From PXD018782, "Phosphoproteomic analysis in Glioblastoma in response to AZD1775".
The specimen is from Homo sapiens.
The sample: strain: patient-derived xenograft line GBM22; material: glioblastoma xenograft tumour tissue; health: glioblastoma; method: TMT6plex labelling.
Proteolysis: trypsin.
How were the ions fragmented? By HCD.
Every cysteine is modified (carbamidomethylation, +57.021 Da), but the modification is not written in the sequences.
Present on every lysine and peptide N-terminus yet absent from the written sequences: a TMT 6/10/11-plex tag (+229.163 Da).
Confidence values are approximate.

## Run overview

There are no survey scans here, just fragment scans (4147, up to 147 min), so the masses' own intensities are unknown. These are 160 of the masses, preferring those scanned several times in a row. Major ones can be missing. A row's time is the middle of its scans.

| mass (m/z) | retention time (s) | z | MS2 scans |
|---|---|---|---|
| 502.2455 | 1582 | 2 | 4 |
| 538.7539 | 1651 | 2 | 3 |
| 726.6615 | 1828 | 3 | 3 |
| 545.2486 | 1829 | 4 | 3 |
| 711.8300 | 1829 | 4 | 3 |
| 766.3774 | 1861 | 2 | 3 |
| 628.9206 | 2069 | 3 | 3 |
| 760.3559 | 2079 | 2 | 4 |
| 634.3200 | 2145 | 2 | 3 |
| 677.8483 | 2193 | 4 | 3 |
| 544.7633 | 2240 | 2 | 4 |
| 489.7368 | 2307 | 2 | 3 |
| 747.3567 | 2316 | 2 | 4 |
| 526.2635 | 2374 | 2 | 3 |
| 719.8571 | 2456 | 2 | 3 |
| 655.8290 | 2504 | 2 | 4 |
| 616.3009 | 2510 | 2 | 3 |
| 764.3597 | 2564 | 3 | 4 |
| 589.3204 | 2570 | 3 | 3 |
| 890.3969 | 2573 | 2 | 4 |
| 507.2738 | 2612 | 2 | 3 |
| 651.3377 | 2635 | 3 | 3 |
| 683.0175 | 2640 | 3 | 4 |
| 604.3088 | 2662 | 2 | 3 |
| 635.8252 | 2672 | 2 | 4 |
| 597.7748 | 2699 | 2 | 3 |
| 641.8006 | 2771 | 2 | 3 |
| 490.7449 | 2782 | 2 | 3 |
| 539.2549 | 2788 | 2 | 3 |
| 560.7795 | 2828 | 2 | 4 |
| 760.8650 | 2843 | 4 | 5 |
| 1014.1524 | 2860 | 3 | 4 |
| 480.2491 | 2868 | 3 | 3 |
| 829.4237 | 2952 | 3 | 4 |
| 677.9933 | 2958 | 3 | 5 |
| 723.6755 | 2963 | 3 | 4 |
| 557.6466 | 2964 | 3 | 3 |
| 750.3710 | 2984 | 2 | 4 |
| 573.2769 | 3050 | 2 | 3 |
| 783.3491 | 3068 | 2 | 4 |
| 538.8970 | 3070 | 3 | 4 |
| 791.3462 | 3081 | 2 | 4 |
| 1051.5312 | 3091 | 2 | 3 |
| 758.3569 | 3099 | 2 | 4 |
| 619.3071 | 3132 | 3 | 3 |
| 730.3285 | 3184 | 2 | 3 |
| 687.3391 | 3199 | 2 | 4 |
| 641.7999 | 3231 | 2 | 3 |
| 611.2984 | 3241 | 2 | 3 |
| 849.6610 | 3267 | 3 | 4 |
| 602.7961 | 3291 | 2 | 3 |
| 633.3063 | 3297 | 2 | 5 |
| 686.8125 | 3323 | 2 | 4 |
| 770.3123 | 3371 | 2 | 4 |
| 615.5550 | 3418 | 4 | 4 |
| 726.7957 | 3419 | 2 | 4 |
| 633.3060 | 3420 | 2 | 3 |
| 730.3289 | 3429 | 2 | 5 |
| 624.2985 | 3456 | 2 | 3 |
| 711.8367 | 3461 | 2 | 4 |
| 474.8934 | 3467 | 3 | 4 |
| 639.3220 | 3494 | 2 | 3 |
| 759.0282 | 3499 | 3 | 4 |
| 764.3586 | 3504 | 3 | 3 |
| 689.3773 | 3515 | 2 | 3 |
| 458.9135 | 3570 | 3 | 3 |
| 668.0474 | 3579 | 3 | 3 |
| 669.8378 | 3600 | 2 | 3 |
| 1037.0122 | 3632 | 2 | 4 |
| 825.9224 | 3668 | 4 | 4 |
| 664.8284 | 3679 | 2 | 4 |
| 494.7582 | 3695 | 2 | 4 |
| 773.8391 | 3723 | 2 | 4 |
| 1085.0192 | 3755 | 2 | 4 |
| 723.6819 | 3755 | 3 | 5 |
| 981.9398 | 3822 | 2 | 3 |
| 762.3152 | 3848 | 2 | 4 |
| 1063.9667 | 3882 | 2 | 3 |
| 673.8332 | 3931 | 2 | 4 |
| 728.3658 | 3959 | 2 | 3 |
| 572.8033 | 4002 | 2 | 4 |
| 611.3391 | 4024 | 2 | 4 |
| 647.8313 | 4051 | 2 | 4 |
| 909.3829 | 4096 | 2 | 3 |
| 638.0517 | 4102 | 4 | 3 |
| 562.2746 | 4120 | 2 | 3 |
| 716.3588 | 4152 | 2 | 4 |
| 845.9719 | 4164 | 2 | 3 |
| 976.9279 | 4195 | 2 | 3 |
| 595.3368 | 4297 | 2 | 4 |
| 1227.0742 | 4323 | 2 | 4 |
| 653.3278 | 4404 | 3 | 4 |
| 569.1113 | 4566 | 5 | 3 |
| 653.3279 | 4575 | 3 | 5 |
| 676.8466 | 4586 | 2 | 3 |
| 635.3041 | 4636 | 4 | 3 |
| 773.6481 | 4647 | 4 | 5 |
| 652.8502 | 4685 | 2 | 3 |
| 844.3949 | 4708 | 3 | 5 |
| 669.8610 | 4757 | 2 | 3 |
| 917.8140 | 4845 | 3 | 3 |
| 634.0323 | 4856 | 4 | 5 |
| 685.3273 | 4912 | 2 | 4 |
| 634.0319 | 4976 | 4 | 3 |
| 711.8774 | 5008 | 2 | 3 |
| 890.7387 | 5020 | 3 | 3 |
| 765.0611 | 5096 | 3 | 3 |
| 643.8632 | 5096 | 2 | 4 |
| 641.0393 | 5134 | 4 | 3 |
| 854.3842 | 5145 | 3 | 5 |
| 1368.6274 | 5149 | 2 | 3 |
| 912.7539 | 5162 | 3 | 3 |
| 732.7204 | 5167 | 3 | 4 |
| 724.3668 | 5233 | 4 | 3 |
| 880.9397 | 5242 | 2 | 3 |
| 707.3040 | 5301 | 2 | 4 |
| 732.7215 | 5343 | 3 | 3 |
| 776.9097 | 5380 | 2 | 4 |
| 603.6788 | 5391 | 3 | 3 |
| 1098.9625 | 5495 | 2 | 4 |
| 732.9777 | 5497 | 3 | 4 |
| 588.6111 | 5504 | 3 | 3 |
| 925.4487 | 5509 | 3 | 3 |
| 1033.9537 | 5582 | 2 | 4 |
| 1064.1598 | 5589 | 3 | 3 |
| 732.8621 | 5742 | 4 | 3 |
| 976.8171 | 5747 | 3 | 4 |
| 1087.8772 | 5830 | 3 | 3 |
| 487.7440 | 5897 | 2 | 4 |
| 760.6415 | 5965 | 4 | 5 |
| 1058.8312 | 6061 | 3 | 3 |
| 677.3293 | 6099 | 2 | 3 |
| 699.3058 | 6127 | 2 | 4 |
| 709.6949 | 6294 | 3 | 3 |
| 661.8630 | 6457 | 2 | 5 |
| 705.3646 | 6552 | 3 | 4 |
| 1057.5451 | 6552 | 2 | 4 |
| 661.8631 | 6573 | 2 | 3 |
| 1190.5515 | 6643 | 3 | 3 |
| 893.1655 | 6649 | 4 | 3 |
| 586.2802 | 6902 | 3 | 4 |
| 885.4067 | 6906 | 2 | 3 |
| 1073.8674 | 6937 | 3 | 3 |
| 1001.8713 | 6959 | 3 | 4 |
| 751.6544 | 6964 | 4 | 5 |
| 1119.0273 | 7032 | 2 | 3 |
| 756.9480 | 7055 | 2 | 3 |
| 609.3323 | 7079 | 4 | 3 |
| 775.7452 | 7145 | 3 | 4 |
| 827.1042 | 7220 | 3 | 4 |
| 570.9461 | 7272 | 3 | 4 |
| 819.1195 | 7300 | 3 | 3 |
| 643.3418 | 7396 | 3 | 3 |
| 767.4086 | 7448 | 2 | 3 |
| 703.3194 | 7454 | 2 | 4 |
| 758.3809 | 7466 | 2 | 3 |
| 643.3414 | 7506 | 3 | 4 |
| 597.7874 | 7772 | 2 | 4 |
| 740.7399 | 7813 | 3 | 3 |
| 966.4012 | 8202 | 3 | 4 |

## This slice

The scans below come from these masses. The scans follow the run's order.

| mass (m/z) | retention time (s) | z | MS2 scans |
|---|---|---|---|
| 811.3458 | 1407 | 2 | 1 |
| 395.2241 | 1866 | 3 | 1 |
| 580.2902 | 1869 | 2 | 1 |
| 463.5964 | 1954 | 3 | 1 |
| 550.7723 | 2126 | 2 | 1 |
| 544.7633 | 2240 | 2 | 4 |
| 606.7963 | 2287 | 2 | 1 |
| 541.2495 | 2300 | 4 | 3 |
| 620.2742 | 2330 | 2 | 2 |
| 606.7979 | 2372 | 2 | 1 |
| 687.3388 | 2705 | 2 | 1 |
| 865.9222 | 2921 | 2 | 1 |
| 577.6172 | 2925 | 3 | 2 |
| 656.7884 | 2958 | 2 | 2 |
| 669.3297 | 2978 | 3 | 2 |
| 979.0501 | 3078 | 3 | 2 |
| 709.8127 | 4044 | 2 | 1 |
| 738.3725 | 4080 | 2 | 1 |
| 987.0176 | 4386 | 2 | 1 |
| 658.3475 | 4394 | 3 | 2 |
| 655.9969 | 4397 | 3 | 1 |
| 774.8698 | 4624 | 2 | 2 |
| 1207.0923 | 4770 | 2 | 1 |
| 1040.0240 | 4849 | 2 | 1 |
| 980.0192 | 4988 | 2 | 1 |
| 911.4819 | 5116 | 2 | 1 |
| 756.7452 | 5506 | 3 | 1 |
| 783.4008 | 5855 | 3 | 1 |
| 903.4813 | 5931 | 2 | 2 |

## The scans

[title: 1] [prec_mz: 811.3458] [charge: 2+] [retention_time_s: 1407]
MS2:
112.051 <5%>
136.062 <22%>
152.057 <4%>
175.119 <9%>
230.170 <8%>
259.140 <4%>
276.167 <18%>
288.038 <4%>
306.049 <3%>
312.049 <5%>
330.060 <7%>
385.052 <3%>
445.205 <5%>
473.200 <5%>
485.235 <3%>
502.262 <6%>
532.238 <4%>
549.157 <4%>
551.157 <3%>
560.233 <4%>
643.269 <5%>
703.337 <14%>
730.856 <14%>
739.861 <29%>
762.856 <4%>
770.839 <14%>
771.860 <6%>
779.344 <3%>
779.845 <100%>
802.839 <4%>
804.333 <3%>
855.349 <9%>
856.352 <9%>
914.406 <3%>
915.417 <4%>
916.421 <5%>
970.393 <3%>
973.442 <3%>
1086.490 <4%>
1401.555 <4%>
Plausible peptides:
- Y[+79.9663]SM[+15.9949]PDNSPETR (confidence 98%)
Peak assignments: y1 = 175.119, tag ion = 230.170, y2-NH3 = 259.140, y2 = 276.167, a1 = 445.205, b1 = 473.200, y4-NH3 = 485.235, y4 = 502.262, a2 = 532.238, b2 = 560.233, b3-CH4SO = 643.269, y6 = 703.337, precursor-CH4SO^2+ = 779.344, b5-CH4SO = 855.349, b5-CH4SO iso1 = 856.352, y8 = 915.417

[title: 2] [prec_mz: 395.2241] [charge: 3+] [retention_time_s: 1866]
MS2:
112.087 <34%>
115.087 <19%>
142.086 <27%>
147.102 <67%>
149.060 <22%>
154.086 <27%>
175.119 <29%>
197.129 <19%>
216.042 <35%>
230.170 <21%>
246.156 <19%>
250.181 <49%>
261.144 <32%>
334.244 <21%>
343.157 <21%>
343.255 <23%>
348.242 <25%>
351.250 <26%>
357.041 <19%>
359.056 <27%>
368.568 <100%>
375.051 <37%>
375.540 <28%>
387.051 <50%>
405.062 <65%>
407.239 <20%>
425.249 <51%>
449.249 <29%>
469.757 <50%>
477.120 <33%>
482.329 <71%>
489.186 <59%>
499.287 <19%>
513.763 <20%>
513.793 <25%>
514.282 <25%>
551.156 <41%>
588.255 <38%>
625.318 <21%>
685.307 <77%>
Plausible peptides:
- LRPVY[+79.9663]AR (confidence 99%)
Peak assignments: imm(R-NH3) = 112.087, y1 = 175.119, imm(Y(ph)) = 216.042, tag ion = 230.170, y2 = 246.156, b2^2+ = 250.181, y5^2+ = 343.157, b1 = 343.255, b4^2+ = 348.242, b5^2+ = 469.757, b2-NH3 = 482.329, y3 = 489.186, y4 = 588.255, y5 = 685.307

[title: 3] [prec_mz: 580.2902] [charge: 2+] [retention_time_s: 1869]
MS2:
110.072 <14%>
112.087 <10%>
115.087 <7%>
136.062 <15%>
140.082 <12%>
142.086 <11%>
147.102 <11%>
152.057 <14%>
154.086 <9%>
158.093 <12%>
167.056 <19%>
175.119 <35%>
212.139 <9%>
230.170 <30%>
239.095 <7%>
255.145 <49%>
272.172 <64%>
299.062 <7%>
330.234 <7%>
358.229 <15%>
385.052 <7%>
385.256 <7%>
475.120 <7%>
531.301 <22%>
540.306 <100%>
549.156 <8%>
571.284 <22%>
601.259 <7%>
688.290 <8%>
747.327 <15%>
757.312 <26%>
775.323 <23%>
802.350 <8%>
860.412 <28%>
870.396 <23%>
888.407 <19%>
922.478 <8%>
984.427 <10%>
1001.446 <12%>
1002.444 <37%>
Plausible peptides:
- QY[+79.9663]SSLPR (confidence 99%)
Peak assignments: imm(R-NH3) = 112.087, y1-NH3 = 158.093, y1 = 175.119, tag ion = 230.170, y2-NH3 = 255.145, y2 = 272.172, a1 = 330.234, b1 = 358.229, y3 = 385.256, precursor-H3PO4^2+ = 531.301, precursor-H2O^2+ = 571.284, b2 = 601.259, b3 = 688.290, a4 = 747.327, b4-H2O = 757.312, b4 = 775.323, y6 = 802.350, a5 = 860.412, b5-H2O = 870.396, b5 = 888.407

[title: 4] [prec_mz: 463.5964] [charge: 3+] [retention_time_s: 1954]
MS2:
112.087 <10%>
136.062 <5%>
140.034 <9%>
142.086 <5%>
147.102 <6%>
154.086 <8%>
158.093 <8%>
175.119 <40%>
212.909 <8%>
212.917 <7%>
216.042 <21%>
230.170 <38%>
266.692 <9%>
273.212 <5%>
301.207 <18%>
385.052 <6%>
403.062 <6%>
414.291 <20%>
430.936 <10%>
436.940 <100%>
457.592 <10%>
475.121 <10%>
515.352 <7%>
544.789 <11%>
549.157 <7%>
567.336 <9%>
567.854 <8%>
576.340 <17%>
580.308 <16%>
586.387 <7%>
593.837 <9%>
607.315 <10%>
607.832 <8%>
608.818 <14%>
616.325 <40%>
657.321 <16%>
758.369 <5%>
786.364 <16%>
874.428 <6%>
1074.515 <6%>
Plausible peptides:
- ALY[+79.9663]EAKR (confidence 99%)
Peak assignments: imm(R-NH3) = 112.087, y1-NH3 = 158.093, y1 = 175.119, imm(Y(ph)) = 216.042, tag ion = 230.170, y2^2+ = 266.692, a1 = 273.212, b1 = 301.207, b2 = 414.291, precursor-H3PO4^3+ = 430.936, precursor-H2O^3+ = 457.592, y2-NH3 = 515.352, y6^2+ = 544.789, y3-NH3 = 586.387, b6^2+ = 607.832, b3 = 657.321, a4 = 758.369, b4 = 786.364

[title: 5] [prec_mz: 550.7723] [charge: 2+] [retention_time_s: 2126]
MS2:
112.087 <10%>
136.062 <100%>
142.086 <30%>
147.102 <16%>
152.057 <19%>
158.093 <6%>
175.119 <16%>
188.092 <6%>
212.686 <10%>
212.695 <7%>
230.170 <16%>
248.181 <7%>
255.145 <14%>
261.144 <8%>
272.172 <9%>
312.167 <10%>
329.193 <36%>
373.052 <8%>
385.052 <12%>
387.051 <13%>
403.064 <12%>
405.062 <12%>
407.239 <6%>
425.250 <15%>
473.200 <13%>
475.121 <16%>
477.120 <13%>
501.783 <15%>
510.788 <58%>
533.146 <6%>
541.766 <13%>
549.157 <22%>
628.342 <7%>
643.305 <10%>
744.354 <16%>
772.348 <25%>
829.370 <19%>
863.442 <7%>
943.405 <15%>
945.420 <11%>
Plausible peptides:
- Y[+79.9663]LGEGPR (confidence 99%)
Peak assignments: imm(R-NH3) = 112.087, y1-NH3 = 158.093, y1 = 175.119, tag ion = 230.170, y2-NH3 = 255.145, y2 = 272.172, y3-NH3 = 312.167, y3 = 329.193, b1 = 473.200, precursor-H3PO4^2+ = 501.783, precursor-H2O^2+ = 541.766, y6 = 628.342, b3 = 643.305, a4 = 744.354, b4 = 772.348, b5 = 829.370

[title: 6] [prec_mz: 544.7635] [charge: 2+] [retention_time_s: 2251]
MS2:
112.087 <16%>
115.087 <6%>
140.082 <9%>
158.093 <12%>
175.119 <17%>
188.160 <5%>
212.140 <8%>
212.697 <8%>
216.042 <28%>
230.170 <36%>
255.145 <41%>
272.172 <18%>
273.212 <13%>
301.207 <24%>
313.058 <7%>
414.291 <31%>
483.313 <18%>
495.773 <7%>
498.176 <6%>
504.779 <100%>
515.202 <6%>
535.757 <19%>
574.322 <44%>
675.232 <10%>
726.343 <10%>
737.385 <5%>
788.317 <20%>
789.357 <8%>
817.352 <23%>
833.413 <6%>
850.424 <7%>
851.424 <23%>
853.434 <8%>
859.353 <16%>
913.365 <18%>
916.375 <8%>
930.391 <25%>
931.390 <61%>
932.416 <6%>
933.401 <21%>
Plausible peptides: unassigned

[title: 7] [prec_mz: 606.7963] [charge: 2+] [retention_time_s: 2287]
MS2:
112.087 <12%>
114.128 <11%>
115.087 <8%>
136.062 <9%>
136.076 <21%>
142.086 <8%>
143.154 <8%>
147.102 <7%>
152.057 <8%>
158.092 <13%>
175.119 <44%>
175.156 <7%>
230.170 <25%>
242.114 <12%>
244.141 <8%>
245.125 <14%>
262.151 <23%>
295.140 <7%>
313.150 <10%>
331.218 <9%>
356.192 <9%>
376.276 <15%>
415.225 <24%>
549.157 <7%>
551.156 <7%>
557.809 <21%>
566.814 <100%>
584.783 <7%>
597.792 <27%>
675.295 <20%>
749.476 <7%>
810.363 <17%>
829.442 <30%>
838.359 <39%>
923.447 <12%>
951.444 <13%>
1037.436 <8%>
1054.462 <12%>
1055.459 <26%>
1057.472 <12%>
Plausible peptides:
- TY[+79.9663]TYISR (confidence 90%)
- TYTY[+79.9663]ISR (confidence 5%)
Peak assignments for the first candidate: imm(R-NH3) = 112.087, imm(Y) = 136.076, y1-NH3 = 158.092, y1 = 175.119, tag ion = 230.170, y2-H2O = 244.141, y2-NH3 = 245.125, y2 = 262.151, b1 = 331.218, precursor-H3PO4^2+ = 557.809, precursor-H2O^2+ = 597.792, b3 = 675.295, a4 = 810.363, b4 = 838.359, a5 = 923.447, b5 = 951.444

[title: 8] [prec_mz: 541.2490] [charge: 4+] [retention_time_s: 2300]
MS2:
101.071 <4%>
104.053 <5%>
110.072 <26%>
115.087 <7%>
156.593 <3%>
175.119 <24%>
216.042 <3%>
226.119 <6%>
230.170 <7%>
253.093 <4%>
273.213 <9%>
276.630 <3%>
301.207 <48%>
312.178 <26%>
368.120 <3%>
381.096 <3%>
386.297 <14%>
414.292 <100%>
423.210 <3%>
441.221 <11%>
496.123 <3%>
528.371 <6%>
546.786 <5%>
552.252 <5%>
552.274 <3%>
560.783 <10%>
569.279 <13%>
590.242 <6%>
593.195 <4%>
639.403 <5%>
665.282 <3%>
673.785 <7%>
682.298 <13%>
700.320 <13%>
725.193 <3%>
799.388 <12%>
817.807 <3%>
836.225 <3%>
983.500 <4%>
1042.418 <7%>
Plausible peptides:
- ALPQNDDHY[+79.9663]VMQEHR (confidence 99%)
Peak assignments: imm(Q) = 101.071, imm(M) = 104.053, imm(H) = 110.072, y2^2+ = 156.593, y1 = 175.119, imm(Y(ph)) = 216.042, int. PQ = 226.119, tag ion = 230.170, int. DH = 253.093, a1 = 273.213, y4-NH3^2+ = 276.630, b1 = 301.207, y2 = 312.178, int. DDH = 368.120, int. HY[+79.9663] = 381.096, a2 = 386.297, b2 = 414.292, y3-H2O = 423.210, y3 = 441.221, int. DHY[+79.9663] = 496.123, y4-NH3 = 552.252, b8-NH3^2+ = 552.274, b8^2+ = 560.783, y4 = 569.279, y8^2+ = 590.242, b4 = 639.403, b9-NH3^2+ = 673.785, b9^2+ = 682.298, y5 = 700.320, y6 = 799.388, y12-NH3^2+ = 817.807, b7 = 983.500, y7 = 1042.418

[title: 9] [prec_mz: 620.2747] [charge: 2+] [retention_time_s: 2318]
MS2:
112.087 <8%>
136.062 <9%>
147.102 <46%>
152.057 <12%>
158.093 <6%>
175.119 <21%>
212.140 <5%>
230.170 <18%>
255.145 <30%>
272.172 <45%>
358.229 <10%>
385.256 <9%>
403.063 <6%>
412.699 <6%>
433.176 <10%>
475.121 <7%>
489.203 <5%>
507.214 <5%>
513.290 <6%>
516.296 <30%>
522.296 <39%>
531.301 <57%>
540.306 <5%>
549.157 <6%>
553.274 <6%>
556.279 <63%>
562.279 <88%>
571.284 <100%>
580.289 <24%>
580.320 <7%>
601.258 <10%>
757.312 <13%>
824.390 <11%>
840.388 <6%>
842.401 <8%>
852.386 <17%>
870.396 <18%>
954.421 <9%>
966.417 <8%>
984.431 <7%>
Relative to scan 3, this peptide measures about 79.97 Da heavier. The peaks in common include that scan's b1, b2, y1, y2 and y3.
Plausible peptides:
- QY[+79.9663]SS[+79.9663]LPR (confidence 65%)
- QY[+79.9663]S[+79.9663]SLPR (confidence 30%)
Peak assignments for the first candidate: imm(R-NH3) = 112.087, y1-NH3 = 158.093, y1 = 175.119, tag ion = 230.170, y2-NH3 = 255.145, y2 = 272.172, b1 = 358.229, y3 = 385.256, precursor-H3PO4^2+ = 571.284, b2 = 601.258, b4-H3PO4 = 757.312, b5-H3PO4 = 870.396

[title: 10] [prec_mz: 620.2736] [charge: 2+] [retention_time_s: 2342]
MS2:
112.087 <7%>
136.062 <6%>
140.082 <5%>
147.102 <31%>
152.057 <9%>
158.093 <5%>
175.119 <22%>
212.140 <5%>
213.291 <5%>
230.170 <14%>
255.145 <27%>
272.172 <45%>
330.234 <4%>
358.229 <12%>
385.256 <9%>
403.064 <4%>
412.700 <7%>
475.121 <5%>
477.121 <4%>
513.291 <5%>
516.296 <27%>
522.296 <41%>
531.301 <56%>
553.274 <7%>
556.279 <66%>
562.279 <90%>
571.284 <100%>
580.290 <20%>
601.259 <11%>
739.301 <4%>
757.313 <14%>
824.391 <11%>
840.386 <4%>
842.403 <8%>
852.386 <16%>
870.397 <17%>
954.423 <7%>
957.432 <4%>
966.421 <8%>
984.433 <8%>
Against scan 3, this peptide measures about 79.97 Da heavier. The peaks in common include scan 3's b1, b2, y1, y2 and y3.
Plausible peptides:
- QY[+79.9663]SS[+79.9663]LPR (confidence 65%)
- QY[+79.9663]S[+79.9663]SLPR (confidence 30%)
Peak assignments for the first candidate: imm(R-NH3) = 112.087, y1-NH3 = 158.093, y1 = 175.119, tag ion = 230.170, y2-NH3 = 255.145, y2 = 272.172, a1 = 330.234, b1 = 358.229, y3 = 385.256, precursor-H3PO4^2+ = 571.284, b2 = 601.259, b4-H3PO4 = 757.313, b5-H3PO4 = 870.397

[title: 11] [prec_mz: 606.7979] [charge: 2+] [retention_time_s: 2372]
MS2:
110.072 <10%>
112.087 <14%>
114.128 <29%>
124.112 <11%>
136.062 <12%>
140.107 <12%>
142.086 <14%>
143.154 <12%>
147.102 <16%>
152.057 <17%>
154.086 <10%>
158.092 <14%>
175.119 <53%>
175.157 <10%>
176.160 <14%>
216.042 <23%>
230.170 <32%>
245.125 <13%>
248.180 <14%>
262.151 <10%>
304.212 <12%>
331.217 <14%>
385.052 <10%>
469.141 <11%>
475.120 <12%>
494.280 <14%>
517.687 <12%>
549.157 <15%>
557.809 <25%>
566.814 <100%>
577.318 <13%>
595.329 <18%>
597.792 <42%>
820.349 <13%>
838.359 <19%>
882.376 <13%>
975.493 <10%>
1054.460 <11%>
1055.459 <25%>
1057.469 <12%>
Same precursor as scan 7. A modification may sit on another residue here, which would move the fragments between the two sites. Recurring here: that scan's b1, b4, y1 and y2.
Plausible peptides:
- TYTY[+79.9663]ISR (confidence 99%)
Peak assignments: imm(R-NH3) = 112.087, y1-NH3 = 158.092, y1 = 175.119, imm(Y(ph)) = 216.042, tag ion = 230.170, y2-NH3 = 245.125, y2 = 262.151, b1 = 331.217, b2 = 494.280, precursor-H3PO4^2+ = 557.809, b3-H2O = 577.318, b3 = 595.329, precursor-H2O^2+ = 597.792, b4-H2O = 820.349, b4 = 838.359, y6 = 882.376

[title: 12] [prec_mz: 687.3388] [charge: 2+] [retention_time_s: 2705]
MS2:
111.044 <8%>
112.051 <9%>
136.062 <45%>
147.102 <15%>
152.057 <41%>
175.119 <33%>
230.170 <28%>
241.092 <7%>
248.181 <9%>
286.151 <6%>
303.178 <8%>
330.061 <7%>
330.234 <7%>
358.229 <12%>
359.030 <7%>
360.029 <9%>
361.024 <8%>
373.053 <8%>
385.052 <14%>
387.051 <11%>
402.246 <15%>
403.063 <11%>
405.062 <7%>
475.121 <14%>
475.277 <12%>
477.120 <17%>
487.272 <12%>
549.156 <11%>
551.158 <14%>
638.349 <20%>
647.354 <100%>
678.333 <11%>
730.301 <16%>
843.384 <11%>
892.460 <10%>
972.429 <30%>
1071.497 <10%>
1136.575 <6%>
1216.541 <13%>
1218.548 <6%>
Plausible peptides:
- QEY[+79.9663]LEVQR (confidence 99%)
Peak assignments: y1 = 175.119, tag ion = 230.170, y2-NH3 = 286.151, y2 = 303.178, a1 = 330.234, b1 = 358.229, y3 = 402.246, b2 = 487.272, precursor-H3PO4^2+ = 638.349, precursor-H2O^2+ = 678.333, b3 = 730.301, b4 = 843.384, b5 = 972.429, b6 = 1071.497

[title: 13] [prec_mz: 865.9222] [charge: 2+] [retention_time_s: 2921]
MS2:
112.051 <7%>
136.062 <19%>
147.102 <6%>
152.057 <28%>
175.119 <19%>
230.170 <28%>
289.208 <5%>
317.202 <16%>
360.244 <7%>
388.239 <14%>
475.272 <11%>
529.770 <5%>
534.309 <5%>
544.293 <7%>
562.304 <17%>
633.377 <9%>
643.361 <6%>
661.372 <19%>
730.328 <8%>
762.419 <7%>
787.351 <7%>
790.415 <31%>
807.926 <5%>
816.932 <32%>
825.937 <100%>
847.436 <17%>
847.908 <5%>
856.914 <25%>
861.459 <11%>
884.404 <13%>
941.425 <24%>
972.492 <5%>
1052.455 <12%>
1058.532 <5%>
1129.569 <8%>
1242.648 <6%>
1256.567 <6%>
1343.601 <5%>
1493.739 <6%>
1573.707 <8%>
Plausible peptides:
- SASSVEGPGGALY[+79.9663]AR (confidence 99%)
Peak assignments: y1 = 175.119, tag ion = 230.170, a1 = 289.208, b1 = 317.202, a2 = 360.244, b2 = 388.239, b3 = 475.272, a4 = 534.309, b4-H2O = 544.293, b4 = 562.304, a5 = 633.377, b5-H2O = 643.361, b5 = 661.372, y6 = 730.328, a6 = 762.419, y7 = 787.351, b6 = 790.415, precursor-H3PO4^2+ = 816.932, b7 = 847.436, precursor-H2O^2+ = 856.914, y8 = 884.404, y9 = 941.425, y10-H2O = 1052.455, b10 = 1058.532, b11 = 1129.569, b12 = 1242.648, y12 = 1256.567, y13 = 1343.601

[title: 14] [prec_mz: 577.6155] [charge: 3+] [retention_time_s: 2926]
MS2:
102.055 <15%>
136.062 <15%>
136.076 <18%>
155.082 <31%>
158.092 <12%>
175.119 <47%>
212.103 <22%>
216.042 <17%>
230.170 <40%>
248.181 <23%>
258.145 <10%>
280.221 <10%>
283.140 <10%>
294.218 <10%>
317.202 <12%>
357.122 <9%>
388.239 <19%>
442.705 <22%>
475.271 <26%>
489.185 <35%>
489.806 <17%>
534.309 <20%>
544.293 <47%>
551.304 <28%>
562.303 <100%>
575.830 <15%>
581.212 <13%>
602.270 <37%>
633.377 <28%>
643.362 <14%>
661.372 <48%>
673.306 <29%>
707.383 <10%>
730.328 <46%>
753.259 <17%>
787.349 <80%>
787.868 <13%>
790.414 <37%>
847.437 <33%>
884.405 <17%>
The same neutral mass as scan 13, in a different charge state and at about the same time. Shared peaks include that scan's b4, b5, b6, b7, y1, y6, y7 and y8.
Plausible peptides:
- SASSVEGPGGALY[+79.9663]AR (confidence 99%)
Peak assignments: imm(E) = 102.055, imm(Y) = 136.076, int. GP = 155.082, y1-NH3 = 158.092, y1 = 175.119, int. GPG = 212.103, imm(Y(ph)) = 216.042, tag ion = 230.170, int. PGGA = 283.140, b1 = 317.202, int. LY[+79.9663] = 357.122, b2 = 388.239, y8^2+ = 442.705, b3 = 475.271, y3 = 489.185, a4 = 534.309, b4-H2O = 544.293, b4 = 562.303, y4 = 602.270, a5 = 633.377, b5-H2O = 643.362, b5 = 661.372, y5 = 673.306, y6 = 730.328, y7 = 787.349, b6 = 790.414, b7 = 847.437, y8 = 884.405

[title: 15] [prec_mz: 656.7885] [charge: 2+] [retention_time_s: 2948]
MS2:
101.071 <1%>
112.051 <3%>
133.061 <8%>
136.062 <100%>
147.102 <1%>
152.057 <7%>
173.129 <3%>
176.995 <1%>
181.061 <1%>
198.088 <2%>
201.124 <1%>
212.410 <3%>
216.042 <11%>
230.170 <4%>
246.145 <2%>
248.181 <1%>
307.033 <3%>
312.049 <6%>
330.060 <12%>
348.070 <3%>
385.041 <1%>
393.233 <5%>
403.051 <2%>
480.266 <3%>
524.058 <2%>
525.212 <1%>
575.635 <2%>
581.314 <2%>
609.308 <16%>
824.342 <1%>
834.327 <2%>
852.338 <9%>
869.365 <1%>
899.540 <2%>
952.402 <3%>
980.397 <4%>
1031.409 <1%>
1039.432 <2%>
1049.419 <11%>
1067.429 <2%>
Plausible peptides:
- YSEY[+79.9663]QSIN (confidence 99%)
Peak assignments: imm(Q) = 101.071, y1 = 133.061, imm(Y(ph)) = 216.042, tag ion = 230.170, y2 = 246.145, b1 = 393.233, b2 = 480.266, a3 = 581.314, b3 = 609.308, a4 = 824.342, b4-H2O = 834.327, b4 = 852.338, a5 = 952.402, b5 = 980.397, a6 = 1039.432, b6-H2O = 1049.419, b6 = 1067.429

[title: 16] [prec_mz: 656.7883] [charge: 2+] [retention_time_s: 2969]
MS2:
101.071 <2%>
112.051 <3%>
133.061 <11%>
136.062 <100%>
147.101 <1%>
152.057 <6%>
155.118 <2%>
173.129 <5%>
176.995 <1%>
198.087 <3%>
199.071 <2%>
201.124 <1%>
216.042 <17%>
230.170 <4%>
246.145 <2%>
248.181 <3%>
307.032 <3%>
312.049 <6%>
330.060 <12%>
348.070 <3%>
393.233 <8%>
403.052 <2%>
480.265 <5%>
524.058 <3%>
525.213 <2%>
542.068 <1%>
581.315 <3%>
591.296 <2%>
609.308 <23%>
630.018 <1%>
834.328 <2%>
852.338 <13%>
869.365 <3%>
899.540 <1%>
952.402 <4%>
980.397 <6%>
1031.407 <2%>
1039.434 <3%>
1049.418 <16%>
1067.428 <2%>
Same precursor as scan 15 and at about the same time. Shared peaks include scan 15's b1, b2, b3, b4, b5, b6, y1 and y2.
Plausible peptides:
- YSEY[+79.9663]QSIN (confidence 99%)
Peak assignments: imm(Q) = 101.071, y1 = 133.061, imm(Y(ph)) = 216.042, tag ion = 230.170, y2 = 246.145, b1 = 393.233, b2 = 480.265, a3 = 581.315, b3-H2O = 591.296, b3 = 609.308, b4-H2O = 834.328, b4 = 852.338, a5 = 952.402, b5 = 980.397, a6 = 1039.434, b6-H2O = 1049.418, b6 = 1067.428

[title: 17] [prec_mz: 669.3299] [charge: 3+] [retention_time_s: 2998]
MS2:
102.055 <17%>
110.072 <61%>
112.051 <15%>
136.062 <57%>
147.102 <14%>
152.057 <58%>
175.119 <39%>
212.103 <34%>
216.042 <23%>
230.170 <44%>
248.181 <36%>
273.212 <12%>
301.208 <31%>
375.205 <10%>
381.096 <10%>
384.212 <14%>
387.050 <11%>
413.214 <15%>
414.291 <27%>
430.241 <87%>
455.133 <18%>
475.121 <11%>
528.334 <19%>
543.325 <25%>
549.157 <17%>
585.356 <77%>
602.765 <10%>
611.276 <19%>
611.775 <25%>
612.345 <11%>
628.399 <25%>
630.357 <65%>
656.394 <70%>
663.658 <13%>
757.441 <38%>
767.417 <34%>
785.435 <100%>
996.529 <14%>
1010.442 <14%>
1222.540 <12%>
Plausible peptides:
- ALNGAEPNY[+79.9663]HSLPSAR (confidence 99%)
Peak assignments: imm(E) = 102.055, imm(H) = 110.072, y1 = 175.119, int. PN = 212.103, imm(Y(ph)) = 216.042, tag ion = 230.170, a1 = 273.212, b1 = 301.208, y7-H2O^2+ = 375.205, int. Y[+79.9663]H = 381.096, y7^2+ = 384.212, y4-NH3 = 413.214, b2 = 414.291, y4 = 430.241, int. PNY[+79.9663] = 455.133, b3 = 528.334, y5 = 543.325, b4 = 585.356, y10-NH3^2+ = 602.765, y10^2+ = 611.276, y10^2+ iso1 = 611.775, y6-H2O = 612.345, a5 = 628.399, y6 = 630.357, b5 = 656.394, precursor-NH3^3+ = 663.658, a6 = 757.441, y7 = 767.417, b6 = 785.435, b8 = 996.529, y8 = 1010.442, b9-NH3 = 1222.540

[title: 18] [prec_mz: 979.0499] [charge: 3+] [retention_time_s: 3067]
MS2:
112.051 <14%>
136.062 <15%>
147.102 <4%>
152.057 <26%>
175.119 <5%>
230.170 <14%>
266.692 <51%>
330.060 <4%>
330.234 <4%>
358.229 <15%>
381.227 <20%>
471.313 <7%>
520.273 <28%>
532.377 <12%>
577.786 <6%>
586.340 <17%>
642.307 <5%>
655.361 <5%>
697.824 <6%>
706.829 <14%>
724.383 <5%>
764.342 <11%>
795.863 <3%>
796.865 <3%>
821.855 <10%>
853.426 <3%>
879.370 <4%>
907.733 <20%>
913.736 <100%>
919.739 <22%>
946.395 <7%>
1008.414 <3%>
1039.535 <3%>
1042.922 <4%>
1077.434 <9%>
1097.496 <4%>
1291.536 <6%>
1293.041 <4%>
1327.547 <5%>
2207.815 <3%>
Plausible peptides:
- QIDS[+79.9663]S[+79.9663]EEDDDEEDYDNDKR (confidence 90%)
Peak assignments: y1 = 175.119, tag ion = 230.170, y2^2+ = 266.692, a1 = 330.234, b1 = 358.229, y4^2+ = 381.227, b2 = 471.313, y6^2+ = 520.273, y2 = 532.377, y7^2+ = 577.786, b3 = 586.340, y8^2+ = 642.307, b4-H3PO4 = 655.361, y9-H2O^2+ = 697.824, y9^2+ = 706.829, y10^2+ = 764.342, y11^2+ = 821.855, y12^2+ = 879.370, precursor-H3PO4^3+ = 946.395, y14^2+ = 1008.414, y6 = 1039.535, y15-H3PO4^2+ = 1042.922

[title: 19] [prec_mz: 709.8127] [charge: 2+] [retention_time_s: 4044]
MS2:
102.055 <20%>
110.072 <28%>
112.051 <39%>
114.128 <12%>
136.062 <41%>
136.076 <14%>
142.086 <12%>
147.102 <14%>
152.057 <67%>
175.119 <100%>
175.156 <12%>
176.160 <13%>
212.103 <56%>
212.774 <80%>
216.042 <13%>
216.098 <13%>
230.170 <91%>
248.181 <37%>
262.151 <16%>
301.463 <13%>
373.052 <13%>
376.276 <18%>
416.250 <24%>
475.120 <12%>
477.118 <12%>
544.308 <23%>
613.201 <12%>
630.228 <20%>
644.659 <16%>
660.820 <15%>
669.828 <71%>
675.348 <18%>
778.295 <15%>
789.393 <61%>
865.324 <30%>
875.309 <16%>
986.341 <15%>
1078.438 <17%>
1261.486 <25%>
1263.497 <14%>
Plausible peptides:
- WQMNPY[+79.9663]DR (confidence 99%)
Peak assignments: imm(Y) = 136.076, y1 = 175.119, imm(Y(ph)) = 216.042, tag ion = 230.170, b1 = 416.250, b2 = 544.308, y4-NH3 = 613.201, y4 = 630.228, precursor-H3PO4^2+ = 660.820, b3 = 675.348, b4 = 789.393, y6 = 875.309, y7-NH3 = 986.341

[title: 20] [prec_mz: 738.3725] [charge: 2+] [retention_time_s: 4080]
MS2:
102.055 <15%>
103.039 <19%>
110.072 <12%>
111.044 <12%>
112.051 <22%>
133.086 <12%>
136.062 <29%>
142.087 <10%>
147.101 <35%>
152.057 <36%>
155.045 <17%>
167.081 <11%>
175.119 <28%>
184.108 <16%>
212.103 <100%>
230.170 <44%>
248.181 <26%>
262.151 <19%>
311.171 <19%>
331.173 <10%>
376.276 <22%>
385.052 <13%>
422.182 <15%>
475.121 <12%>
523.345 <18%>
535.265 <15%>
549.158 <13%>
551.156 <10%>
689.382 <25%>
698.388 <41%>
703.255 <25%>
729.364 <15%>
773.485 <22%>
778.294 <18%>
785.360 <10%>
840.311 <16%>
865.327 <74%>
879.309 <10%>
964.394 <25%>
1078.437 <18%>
Plausible peptides:
- DY[+79.9663]DHLFK (confidence 98%)
Peak assignments: imm(H) = 110.072, tag ion = 230.170, y1 = 376.276, y2 = 523.345, precursor-H3PO4^2+ = 689.382, b3 = 703.255, precursor-H2O^2+ = 729.364, y4 = 773.485, b4 = 840.311

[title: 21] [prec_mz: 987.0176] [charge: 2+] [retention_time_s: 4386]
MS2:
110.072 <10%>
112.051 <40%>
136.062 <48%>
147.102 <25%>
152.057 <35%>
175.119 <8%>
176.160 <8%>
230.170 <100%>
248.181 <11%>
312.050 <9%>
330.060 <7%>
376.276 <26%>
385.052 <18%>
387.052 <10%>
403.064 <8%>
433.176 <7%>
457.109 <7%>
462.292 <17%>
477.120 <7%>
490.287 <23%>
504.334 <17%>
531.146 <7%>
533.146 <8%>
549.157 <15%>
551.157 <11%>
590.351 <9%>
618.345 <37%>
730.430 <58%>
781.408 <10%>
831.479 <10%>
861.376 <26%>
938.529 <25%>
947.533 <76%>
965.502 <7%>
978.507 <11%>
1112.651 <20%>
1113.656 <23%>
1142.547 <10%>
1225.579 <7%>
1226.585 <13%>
Plausible peptides:
- PYQY[+79.9663]PALTPEQK (confidence 99%)
Peak assignments: tag ion = 230.170, y1 = 376.276, a2 = 462.292, b2 = 490.287, y2 = 504.334, a3 = 590.351, b3 = 618.345, y4 = 730.430, y5 = 831.479, b4 = 861.376, precursor-NH3^2+ = 978.507, y8 = 1112.651, y8 iso1 = 1113.656, b7 = 1142.547, b8-H2O = 1225.579

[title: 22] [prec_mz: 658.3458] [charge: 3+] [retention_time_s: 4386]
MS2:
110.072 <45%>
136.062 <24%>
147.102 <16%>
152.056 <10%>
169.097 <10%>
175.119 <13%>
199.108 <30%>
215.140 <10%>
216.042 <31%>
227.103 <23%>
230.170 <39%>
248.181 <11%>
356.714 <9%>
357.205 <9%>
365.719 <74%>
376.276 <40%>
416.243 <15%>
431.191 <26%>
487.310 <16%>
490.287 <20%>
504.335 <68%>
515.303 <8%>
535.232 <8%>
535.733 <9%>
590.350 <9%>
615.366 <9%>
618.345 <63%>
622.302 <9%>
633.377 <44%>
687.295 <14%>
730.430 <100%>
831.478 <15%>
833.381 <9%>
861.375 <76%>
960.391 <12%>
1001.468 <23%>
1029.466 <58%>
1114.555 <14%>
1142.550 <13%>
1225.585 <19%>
The same neutral mass as scan 21, at another charge and at about the same time. Recurring here: that scan's b2, b3, b4, b7, y1, y2, y4 and y5.
Plausible peptides:
- PYQY[+79.9663]PALTPEQK (confidence 99%)
Peak assignments: int. PA = 169.097, int. TP = 199.108, int. LT = 215.140, imm(Y(ph)) = 216.042, int. PE = 227.103, tag ion = 230.170, y4-H2O^2+ = 356.714, y4-NH3^2+ = 357.205, y4^2+ = 365.719, y1 = 376.276, y5^2+ = 416.243, y2-NH3 = 487.310, b2 = 490.287, y2 = 504.335, a3 = 590.350, y3-H2O = 615.366, b3 = 618.345, y3 = 633.377, y4 = 730.430, y5 = 831.478, a4 = 833.381, b4 = 861.375, a6 = 1001.468, b6 = 1029.466, a7 = 1114.555, b7 = 1142.550, b8-H2O = 1225.585

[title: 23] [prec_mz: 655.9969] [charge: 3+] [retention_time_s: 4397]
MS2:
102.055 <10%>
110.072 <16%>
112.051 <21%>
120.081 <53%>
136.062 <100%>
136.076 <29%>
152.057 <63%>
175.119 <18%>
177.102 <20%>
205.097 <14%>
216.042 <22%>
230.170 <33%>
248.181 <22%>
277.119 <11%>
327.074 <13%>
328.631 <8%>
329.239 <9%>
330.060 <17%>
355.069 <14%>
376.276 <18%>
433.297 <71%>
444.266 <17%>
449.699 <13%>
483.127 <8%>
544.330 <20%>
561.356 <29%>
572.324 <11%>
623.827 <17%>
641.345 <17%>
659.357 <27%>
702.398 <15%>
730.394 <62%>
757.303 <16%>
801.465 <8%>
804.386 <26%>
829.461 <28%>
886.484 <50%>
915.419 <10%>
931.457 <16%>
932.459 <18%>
Plausible peptides:
- VDQSAVGFEY[+79.9663]QGK (confidence 99%)
Peak assignments: imm(E) = 102.055, imm(F) = 120.081, imm(Y) = 136.076, int. GF-CO = 177.102, int. GF = 205.097, imm(Y(ph)) = 216.042, tag ion = 230.170, int. FE = 277.119, b1 = 329.239, y1 = 376.276, y2 = 433.297, b2 = 444.266, a3 = 544.330, y3 = 561.356, b3 = 572.324, b4-H2O = 641.345, b4 = 659.357, a5 = 702.398, b5 = 730.394, a6 = 801.465, y4 = 804.386, b6 = 829.461, b7 = 886.484, y5-H2O = 915.419

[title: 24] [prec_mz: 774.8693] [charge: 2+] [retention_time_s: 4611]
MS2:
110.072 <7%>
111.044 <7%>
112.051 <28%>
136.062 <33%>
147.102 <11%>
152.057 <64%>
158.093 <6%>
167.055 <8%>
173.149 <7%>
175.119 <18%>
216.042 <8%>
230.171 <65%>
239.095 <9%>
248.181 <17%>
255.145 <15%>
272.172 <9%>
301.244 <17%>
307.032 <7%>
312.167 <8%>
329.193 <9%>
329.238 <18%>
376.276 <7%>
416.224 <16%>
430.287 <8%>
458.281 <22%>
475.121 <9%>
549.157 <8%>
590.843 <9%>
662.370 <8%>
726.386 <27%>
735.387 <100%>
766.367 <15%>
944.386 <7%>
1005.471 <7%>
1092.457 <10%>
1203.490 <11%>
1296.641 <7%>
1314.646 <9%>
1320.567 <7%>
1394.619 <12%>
Plausible peptides:
- VEFGVY[+79.9663]ESGPR (confidence 99%)
Peak assignments: y1-NH3 = 158.093, y1 = 175.119, imm(Y(ph)) = 216.042, tag ion = 230.171, y2-NH3 = 255.145, y2 = 272.172, a1 = 301.244, y3-NH3 = 312.167, y3 = 329.193, b1 = 329.238, y4 = 416.224, a2 = 430.287, b2 = 458.281, b4 = 662.370, y8 = 944.386

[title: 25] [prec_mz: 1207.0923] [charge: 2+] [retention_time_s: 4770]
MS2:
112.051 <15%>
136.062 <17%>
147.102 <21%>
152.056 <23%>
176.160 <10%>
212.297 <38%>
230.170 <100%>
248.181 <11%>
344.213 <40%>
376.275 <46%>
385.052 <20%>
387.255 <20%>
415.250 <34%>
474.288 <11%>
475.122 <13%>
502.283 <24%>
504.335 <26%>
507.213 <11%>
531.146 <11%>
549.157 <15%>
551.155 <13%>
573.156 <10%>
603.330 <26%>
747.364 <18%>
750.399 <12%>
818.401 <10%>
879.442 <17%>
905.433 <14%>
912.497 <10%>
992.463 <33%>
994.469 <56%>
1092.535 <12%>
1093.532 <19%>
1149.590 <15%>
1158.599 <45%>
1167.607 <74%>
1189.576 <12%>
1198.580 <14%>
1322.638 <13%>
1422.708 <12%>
Plausible peptides:
- NASTFEDVTQVSSAY[+79.9663]QK (confidence 99%)
Peak assignments: tag ion = 230.170, b1 = 344.213, y1 = 376.275, a2 = 387.255, b2 = 415.250, a3 = 474.288, b3 = 502.283, y2 = 504.335, b4 = 603.330, y3 = 747.364, b5 = 750.399, y4 = 818.401, b6 = 879.442, y5 = 905.433, y6 = 992.463, b7 = 994.469, b8 = 1093.532, precursor-NH3^2+ = 1198.580, b10 = 1322.638

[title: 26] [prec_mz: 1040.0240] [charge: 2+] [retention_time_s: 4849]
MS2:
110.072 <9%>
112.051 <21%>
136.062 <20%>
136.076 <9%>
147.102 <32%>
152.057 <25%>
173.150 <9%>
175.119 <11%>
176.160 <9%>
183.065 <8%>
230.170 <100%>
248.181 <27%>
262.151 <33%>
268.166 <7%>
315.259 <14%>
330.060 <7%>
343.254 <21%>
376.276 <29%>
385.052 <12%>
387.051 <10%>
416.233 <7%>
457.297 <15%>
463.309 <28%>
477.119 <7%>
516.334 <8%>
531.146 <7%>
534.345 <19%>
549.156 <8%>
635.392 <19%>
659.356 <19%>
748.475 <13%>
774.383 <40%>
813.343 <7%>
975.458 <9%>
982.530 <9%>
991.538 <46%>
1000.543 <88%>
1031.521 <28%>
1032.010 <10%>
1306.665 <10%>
Plausible peptides:
- INSDDSNLY[+79.9663]LTASK (confidence 95%)
Peak assignments: imm(Y) = 136.076, tag ion = 230.170, a1 = 315.259, b1 = 343.254, y1 = 376.276, b2 = 457.297, y2 = 463.309, a3 = 516.334, y3 = 534.345, y4 = 635.392, b4 = 659.356, y5 = 748.475, b5 = 774.383, b7 = 975.458

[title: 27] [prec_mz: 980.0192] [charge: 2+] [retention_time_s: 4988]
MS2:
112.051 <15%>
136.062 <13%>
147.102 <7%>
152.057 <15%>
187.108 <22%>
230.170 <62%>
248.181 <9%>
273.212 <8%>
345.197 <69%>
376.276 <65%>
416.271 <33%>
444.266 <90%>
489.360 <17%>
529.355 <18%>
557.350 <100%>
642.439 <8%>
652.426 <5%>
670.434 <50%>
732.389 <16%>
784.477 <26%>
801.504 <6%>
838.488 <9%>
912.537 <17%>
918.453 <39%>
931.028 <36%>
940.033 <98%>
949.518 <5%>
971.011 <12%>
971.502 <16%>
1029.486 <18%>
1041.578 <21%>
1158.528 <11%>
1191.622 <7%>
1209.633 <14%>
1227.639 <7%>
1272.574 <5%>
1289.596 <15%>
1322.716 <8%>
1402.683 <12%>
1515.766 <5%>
Plausible peptides:
- DVIINQEGEY[+79.9663]IK (confidence 99%)
Peak assignments: tag ion = 230.170, b1 = 345.197, y1 = 376.276, a2 = 416.271, b2 = 444.266, y2 = 489.360, a3 = 529.355, b3 = 557.350, a4 = 642.439, b4-H2O = 652.426, b4 = 670.434, y3 = 732.389, b5 = 784.477, b6 = 912.537, y5 = 918.453, precursor-H3PO4^2+ = 931.028, precursor-H2O^2+ = 971.011, precursor-NH3^2+ = 971.502, y6-H2O = 1029.486, b7 = 1041.578, y7-NH3 = 1158.528, b9-H2O = 1209.633, b9 = 1227.639, y8-NH3 = 1272.574, y8 = 1289.596, y9 = 1402.683, y10 = 1515.766

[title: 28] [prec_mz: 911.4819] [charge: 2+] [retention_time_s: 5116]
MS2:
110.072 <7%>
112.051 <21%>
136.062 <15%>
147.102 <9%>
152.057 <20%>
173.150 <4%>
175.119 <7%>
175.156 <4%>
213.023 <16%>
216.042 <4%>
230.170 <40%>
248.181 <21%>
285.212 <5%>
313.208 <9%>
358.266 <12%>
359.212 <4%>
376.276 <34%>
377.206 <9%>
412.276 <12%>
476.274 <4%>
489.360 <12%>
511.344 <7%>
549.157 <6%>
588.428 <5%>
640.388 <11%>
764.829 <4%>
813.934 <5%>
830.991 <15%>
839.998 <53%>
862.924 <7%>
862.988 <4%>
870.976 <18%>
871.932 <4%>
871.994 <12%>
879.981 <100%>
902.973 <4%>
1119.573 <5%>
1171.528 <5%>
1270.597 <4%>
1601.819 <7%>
Plausible peptides:
- M[+15.9949]VVESAY[+79.9663]EVIK (confidence 60%)
- M[+15.9949]VVES[+79.9663]AYEVIK (confidence 30%)
Peak assignments for the first candidate: imm(Y(ph)) = 216.042, tag ion = 230.170, y1-H2O = 358.266, y1 = 376.276, b1 = 377.206, b2-CH4SO = 412.276, b2 = 476.274, y2 = 489.360, b3-CH4SO = 511.344, y3 = 588.428, b4-CH4SO = 640.388

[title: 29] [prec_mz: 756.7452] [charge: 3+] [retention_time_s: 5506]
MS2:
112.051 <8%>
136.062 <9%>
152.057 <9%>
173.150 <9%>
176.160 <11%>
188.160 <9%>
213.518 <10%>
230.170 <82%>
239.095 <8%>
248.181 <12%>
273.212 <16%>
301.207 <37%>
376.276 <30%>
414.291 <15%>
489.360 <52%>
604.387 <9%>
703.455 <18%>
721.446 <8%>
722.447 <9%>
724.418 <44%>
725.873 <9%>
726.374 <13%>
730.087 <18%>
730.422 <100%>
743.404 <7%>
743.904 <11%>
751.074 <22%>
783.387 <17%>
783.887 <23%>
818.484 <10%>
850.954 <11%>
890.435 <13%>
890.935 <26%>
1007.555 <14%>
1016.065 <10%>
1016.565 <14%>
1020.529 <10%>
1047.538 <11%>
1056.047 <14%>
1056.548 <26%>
Plausible peptides:
- AIY[+79.9663]SSFKDDVDLK (confidence 95%)
Peak assignments: tag ion = 230.170, a1 = 273.212, b1 = 301.207, y1 = 376.276, b2 = 414.291, y2 = 489.360, y3 = 604.387, y4 = 703.455, b8^2+ = 725.873, b8^2+ iso1 = 726.374, precursor-NH3^3+ = 751.074, b9^2+ = 783.387, b9^2+ iso1 = 783.887, y5 = 818.484, b11^2+ = 890.435, b11^2+ iso1 = 890.935

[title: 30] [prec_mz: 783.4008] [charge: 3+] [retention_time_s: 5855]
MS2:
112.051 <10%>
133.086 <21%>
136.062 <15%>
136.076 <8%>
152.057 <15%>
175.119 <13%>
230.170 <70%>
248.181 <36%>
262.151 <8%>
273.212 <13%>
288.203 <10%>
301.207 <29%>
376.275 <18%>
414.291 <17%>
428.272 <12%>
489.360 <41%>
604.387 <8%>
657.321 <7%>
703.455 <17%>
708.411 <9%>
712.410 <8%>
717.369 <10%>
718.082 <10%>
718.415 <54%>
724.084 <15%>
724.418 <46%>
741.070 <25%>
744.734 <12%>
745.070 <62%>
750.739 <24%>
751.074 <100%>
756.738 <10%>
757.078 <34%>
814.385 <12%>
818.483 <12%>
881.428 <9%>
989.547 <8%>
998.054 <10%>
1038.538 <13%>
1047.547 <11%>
Relative to scan 29, this peptide measures about 79.97 Da heavier. Shared peaks include that scan's b1, b2, y1, y2, y3, y4 and y5.
Plausible peptides:
- AIY[+79.9663]S[+79.9663]SFKDDVDLK (confidence 60%)
- AIY[+79.9663]SS[+79.9663]FKDDVDLK (confidence 40%)
Peak assignments for the first candidate: imm(Y) = 136.076, tag ion = 230.170, a1 = 273.212, b1 = 301.207, y1 = 376.275, b2 = 414.291, y2 = 489.360, y3 = 604.387, b3 = 657.321, y4 = 703.455, precursor-H3PO4^3+ = 750.739, y5 = 818.483, b11-H3PO4^2+ = 881.428

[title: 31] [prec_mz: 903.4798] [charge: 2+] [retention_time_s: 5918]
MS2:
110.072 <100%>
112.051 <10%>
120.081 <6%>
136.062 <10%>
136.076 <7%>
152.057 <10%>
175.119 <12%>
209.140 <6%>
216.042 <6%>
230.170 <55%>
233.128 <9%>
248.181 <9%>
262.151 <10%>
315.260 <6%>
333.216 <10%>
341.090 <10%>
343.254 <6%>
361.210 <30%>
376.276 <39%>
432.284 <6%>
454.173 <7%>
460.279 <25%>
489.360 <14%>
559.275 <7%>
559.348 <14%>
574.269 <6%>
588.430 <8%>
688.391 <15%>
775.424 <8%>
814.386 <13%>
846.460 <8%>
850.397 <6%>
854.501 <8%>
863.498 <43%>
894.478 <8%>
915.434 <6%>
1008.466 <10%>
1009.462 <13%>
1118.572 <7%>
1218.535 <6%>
Plausible peptides:
- MVVESAY[+79.9663]EVIK (confidence 99%)
Peak assignments: imm(Y) = 136.076, imm(Y(ph)) = 216.042, tag ion = 230.170, a1 = 333.216, b1 = 361.210, y1 = 376.276, a2 = 432.284, b2 = 460.279, y2 = 489.360, b3 = 559.348, y3 = 588.430, b4 = 688.391, b5 = 775.424, b6 = 846.460, precursor-H2O^2+ = 894.478, y7 = 1118.572, b8 = 1218.535

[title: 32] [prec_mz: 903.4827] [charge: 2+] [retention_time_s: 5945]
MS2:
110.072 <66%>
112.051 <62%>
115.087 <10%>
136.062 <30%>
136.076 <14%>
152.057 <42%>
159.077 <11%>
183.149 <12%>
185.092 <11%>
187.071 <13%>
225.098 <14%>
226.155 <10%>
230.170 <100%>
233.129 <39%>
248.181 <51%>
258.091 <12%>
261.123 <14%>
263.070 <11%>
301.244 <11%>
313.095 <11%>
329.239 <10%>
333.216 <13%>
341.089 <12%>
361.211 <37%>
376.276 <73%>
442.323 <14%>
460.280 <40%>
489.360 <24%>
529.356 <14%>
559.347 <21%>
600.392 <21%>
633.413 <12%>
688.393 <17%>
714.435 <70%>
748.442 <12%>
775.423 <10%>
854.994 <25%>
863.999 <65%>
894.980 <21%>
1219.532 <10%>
The same precursor as scan 31 and at about the same time. The peaks in common include that scan's b1, b2, b3, b4, b5, y1 and y2.
Plausible peptides:
- MVVESAY[+79.9663]EVIK (confidence 90%)
- MVVES[+79.9663]AYEVIK (confidence 10%)
Peak assignments for the first candidate: imm(Y) = 136.076, tag ion = 230.170, a1 = 333.216, b1 = 361.211, y1 = 376.276, b2 = 460.280, y2 = 489.360, b3 = 559.347, b4 = 688.393, b5 = 775.423

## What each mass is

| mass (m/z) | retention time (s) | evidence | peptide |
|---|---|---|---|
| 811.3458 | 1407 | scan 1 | Y[+79.9663]SM[+15.9949]PDNSPETR |
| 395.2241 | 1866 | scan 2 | LRPVY[+79.9663]AR |
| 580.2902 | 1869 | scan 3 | QY[+79.9663]SSLPR |
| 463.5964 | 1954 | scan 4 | ALY[+79.9663]EAKR |
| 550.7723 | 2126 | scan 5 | Y[+79.9663]LGEGPR |
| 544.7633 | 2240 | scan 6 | unassigned |
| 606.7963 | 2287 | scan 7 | TY[+79.9663]TYISR (site uncertain) |
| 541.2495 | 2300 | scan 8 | ALPQNDDHY[+79.9663]VMQEHR |
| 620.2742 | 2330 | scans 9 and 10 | QY[+79.9663]SS[+79.9663]LPR (site uncertain) |
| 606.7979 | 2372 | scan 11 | TYTY[+79.9663]ISR |
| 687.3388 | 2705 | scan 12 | QEY[+79.9663]LEVQR |
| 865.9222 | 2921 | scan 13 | SASSVEGPGGALY[+79.9663]AR |
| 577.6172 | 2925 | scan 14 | SASSVEGPGGALY[+79.9663]AR |
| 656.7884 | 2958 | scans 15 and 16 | YSEY[+79.9663]QSIN |
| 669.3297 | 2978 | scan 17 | ALNGAEPNY[+79.9663]HSLPSAR |
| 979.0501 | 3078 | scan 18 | QIDS[+79.9663]S[+79.9663]EEDDDEEDYDNDKR |
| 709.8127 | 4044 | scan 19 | WQMNPY[+79.9663]DR |
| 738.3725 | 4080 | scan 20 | DY[+79.9663]DHLFK |
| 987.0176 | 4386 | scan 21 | PYQY[+79.9663]PALTPEQK |
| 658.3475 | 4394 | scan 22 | PYQY[+79.9663]PALTPEQK |
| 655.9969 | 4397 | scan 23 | VDQSAVGFEY[+79.9663]QGK |
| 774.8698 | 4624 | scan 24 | VEFGVY[+79.9663]ESGPR |
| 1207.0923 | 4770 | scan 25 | NASTFEDVTQVSSAY[+79.9663]QK |
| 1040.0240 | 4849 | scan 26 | INSDDSNLY[+79.9663]LTASK |
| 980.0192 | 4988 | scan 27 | DVIINQEGEY[+79.9663]IK |
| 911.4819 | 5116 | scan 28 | M[+15.9949]VVESAY[+79.9663]EVIK (site uncertain) |
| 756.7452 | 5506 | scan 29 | AIY[+79.9663]SSFKDDVDLK |
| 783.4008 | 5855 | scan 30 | AIY[+79.9663]S[+79.9663]SFKDDVDLK (site uncertain) |
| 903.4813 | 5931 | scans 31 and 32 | MVVESAY[+79.9663]EVIK |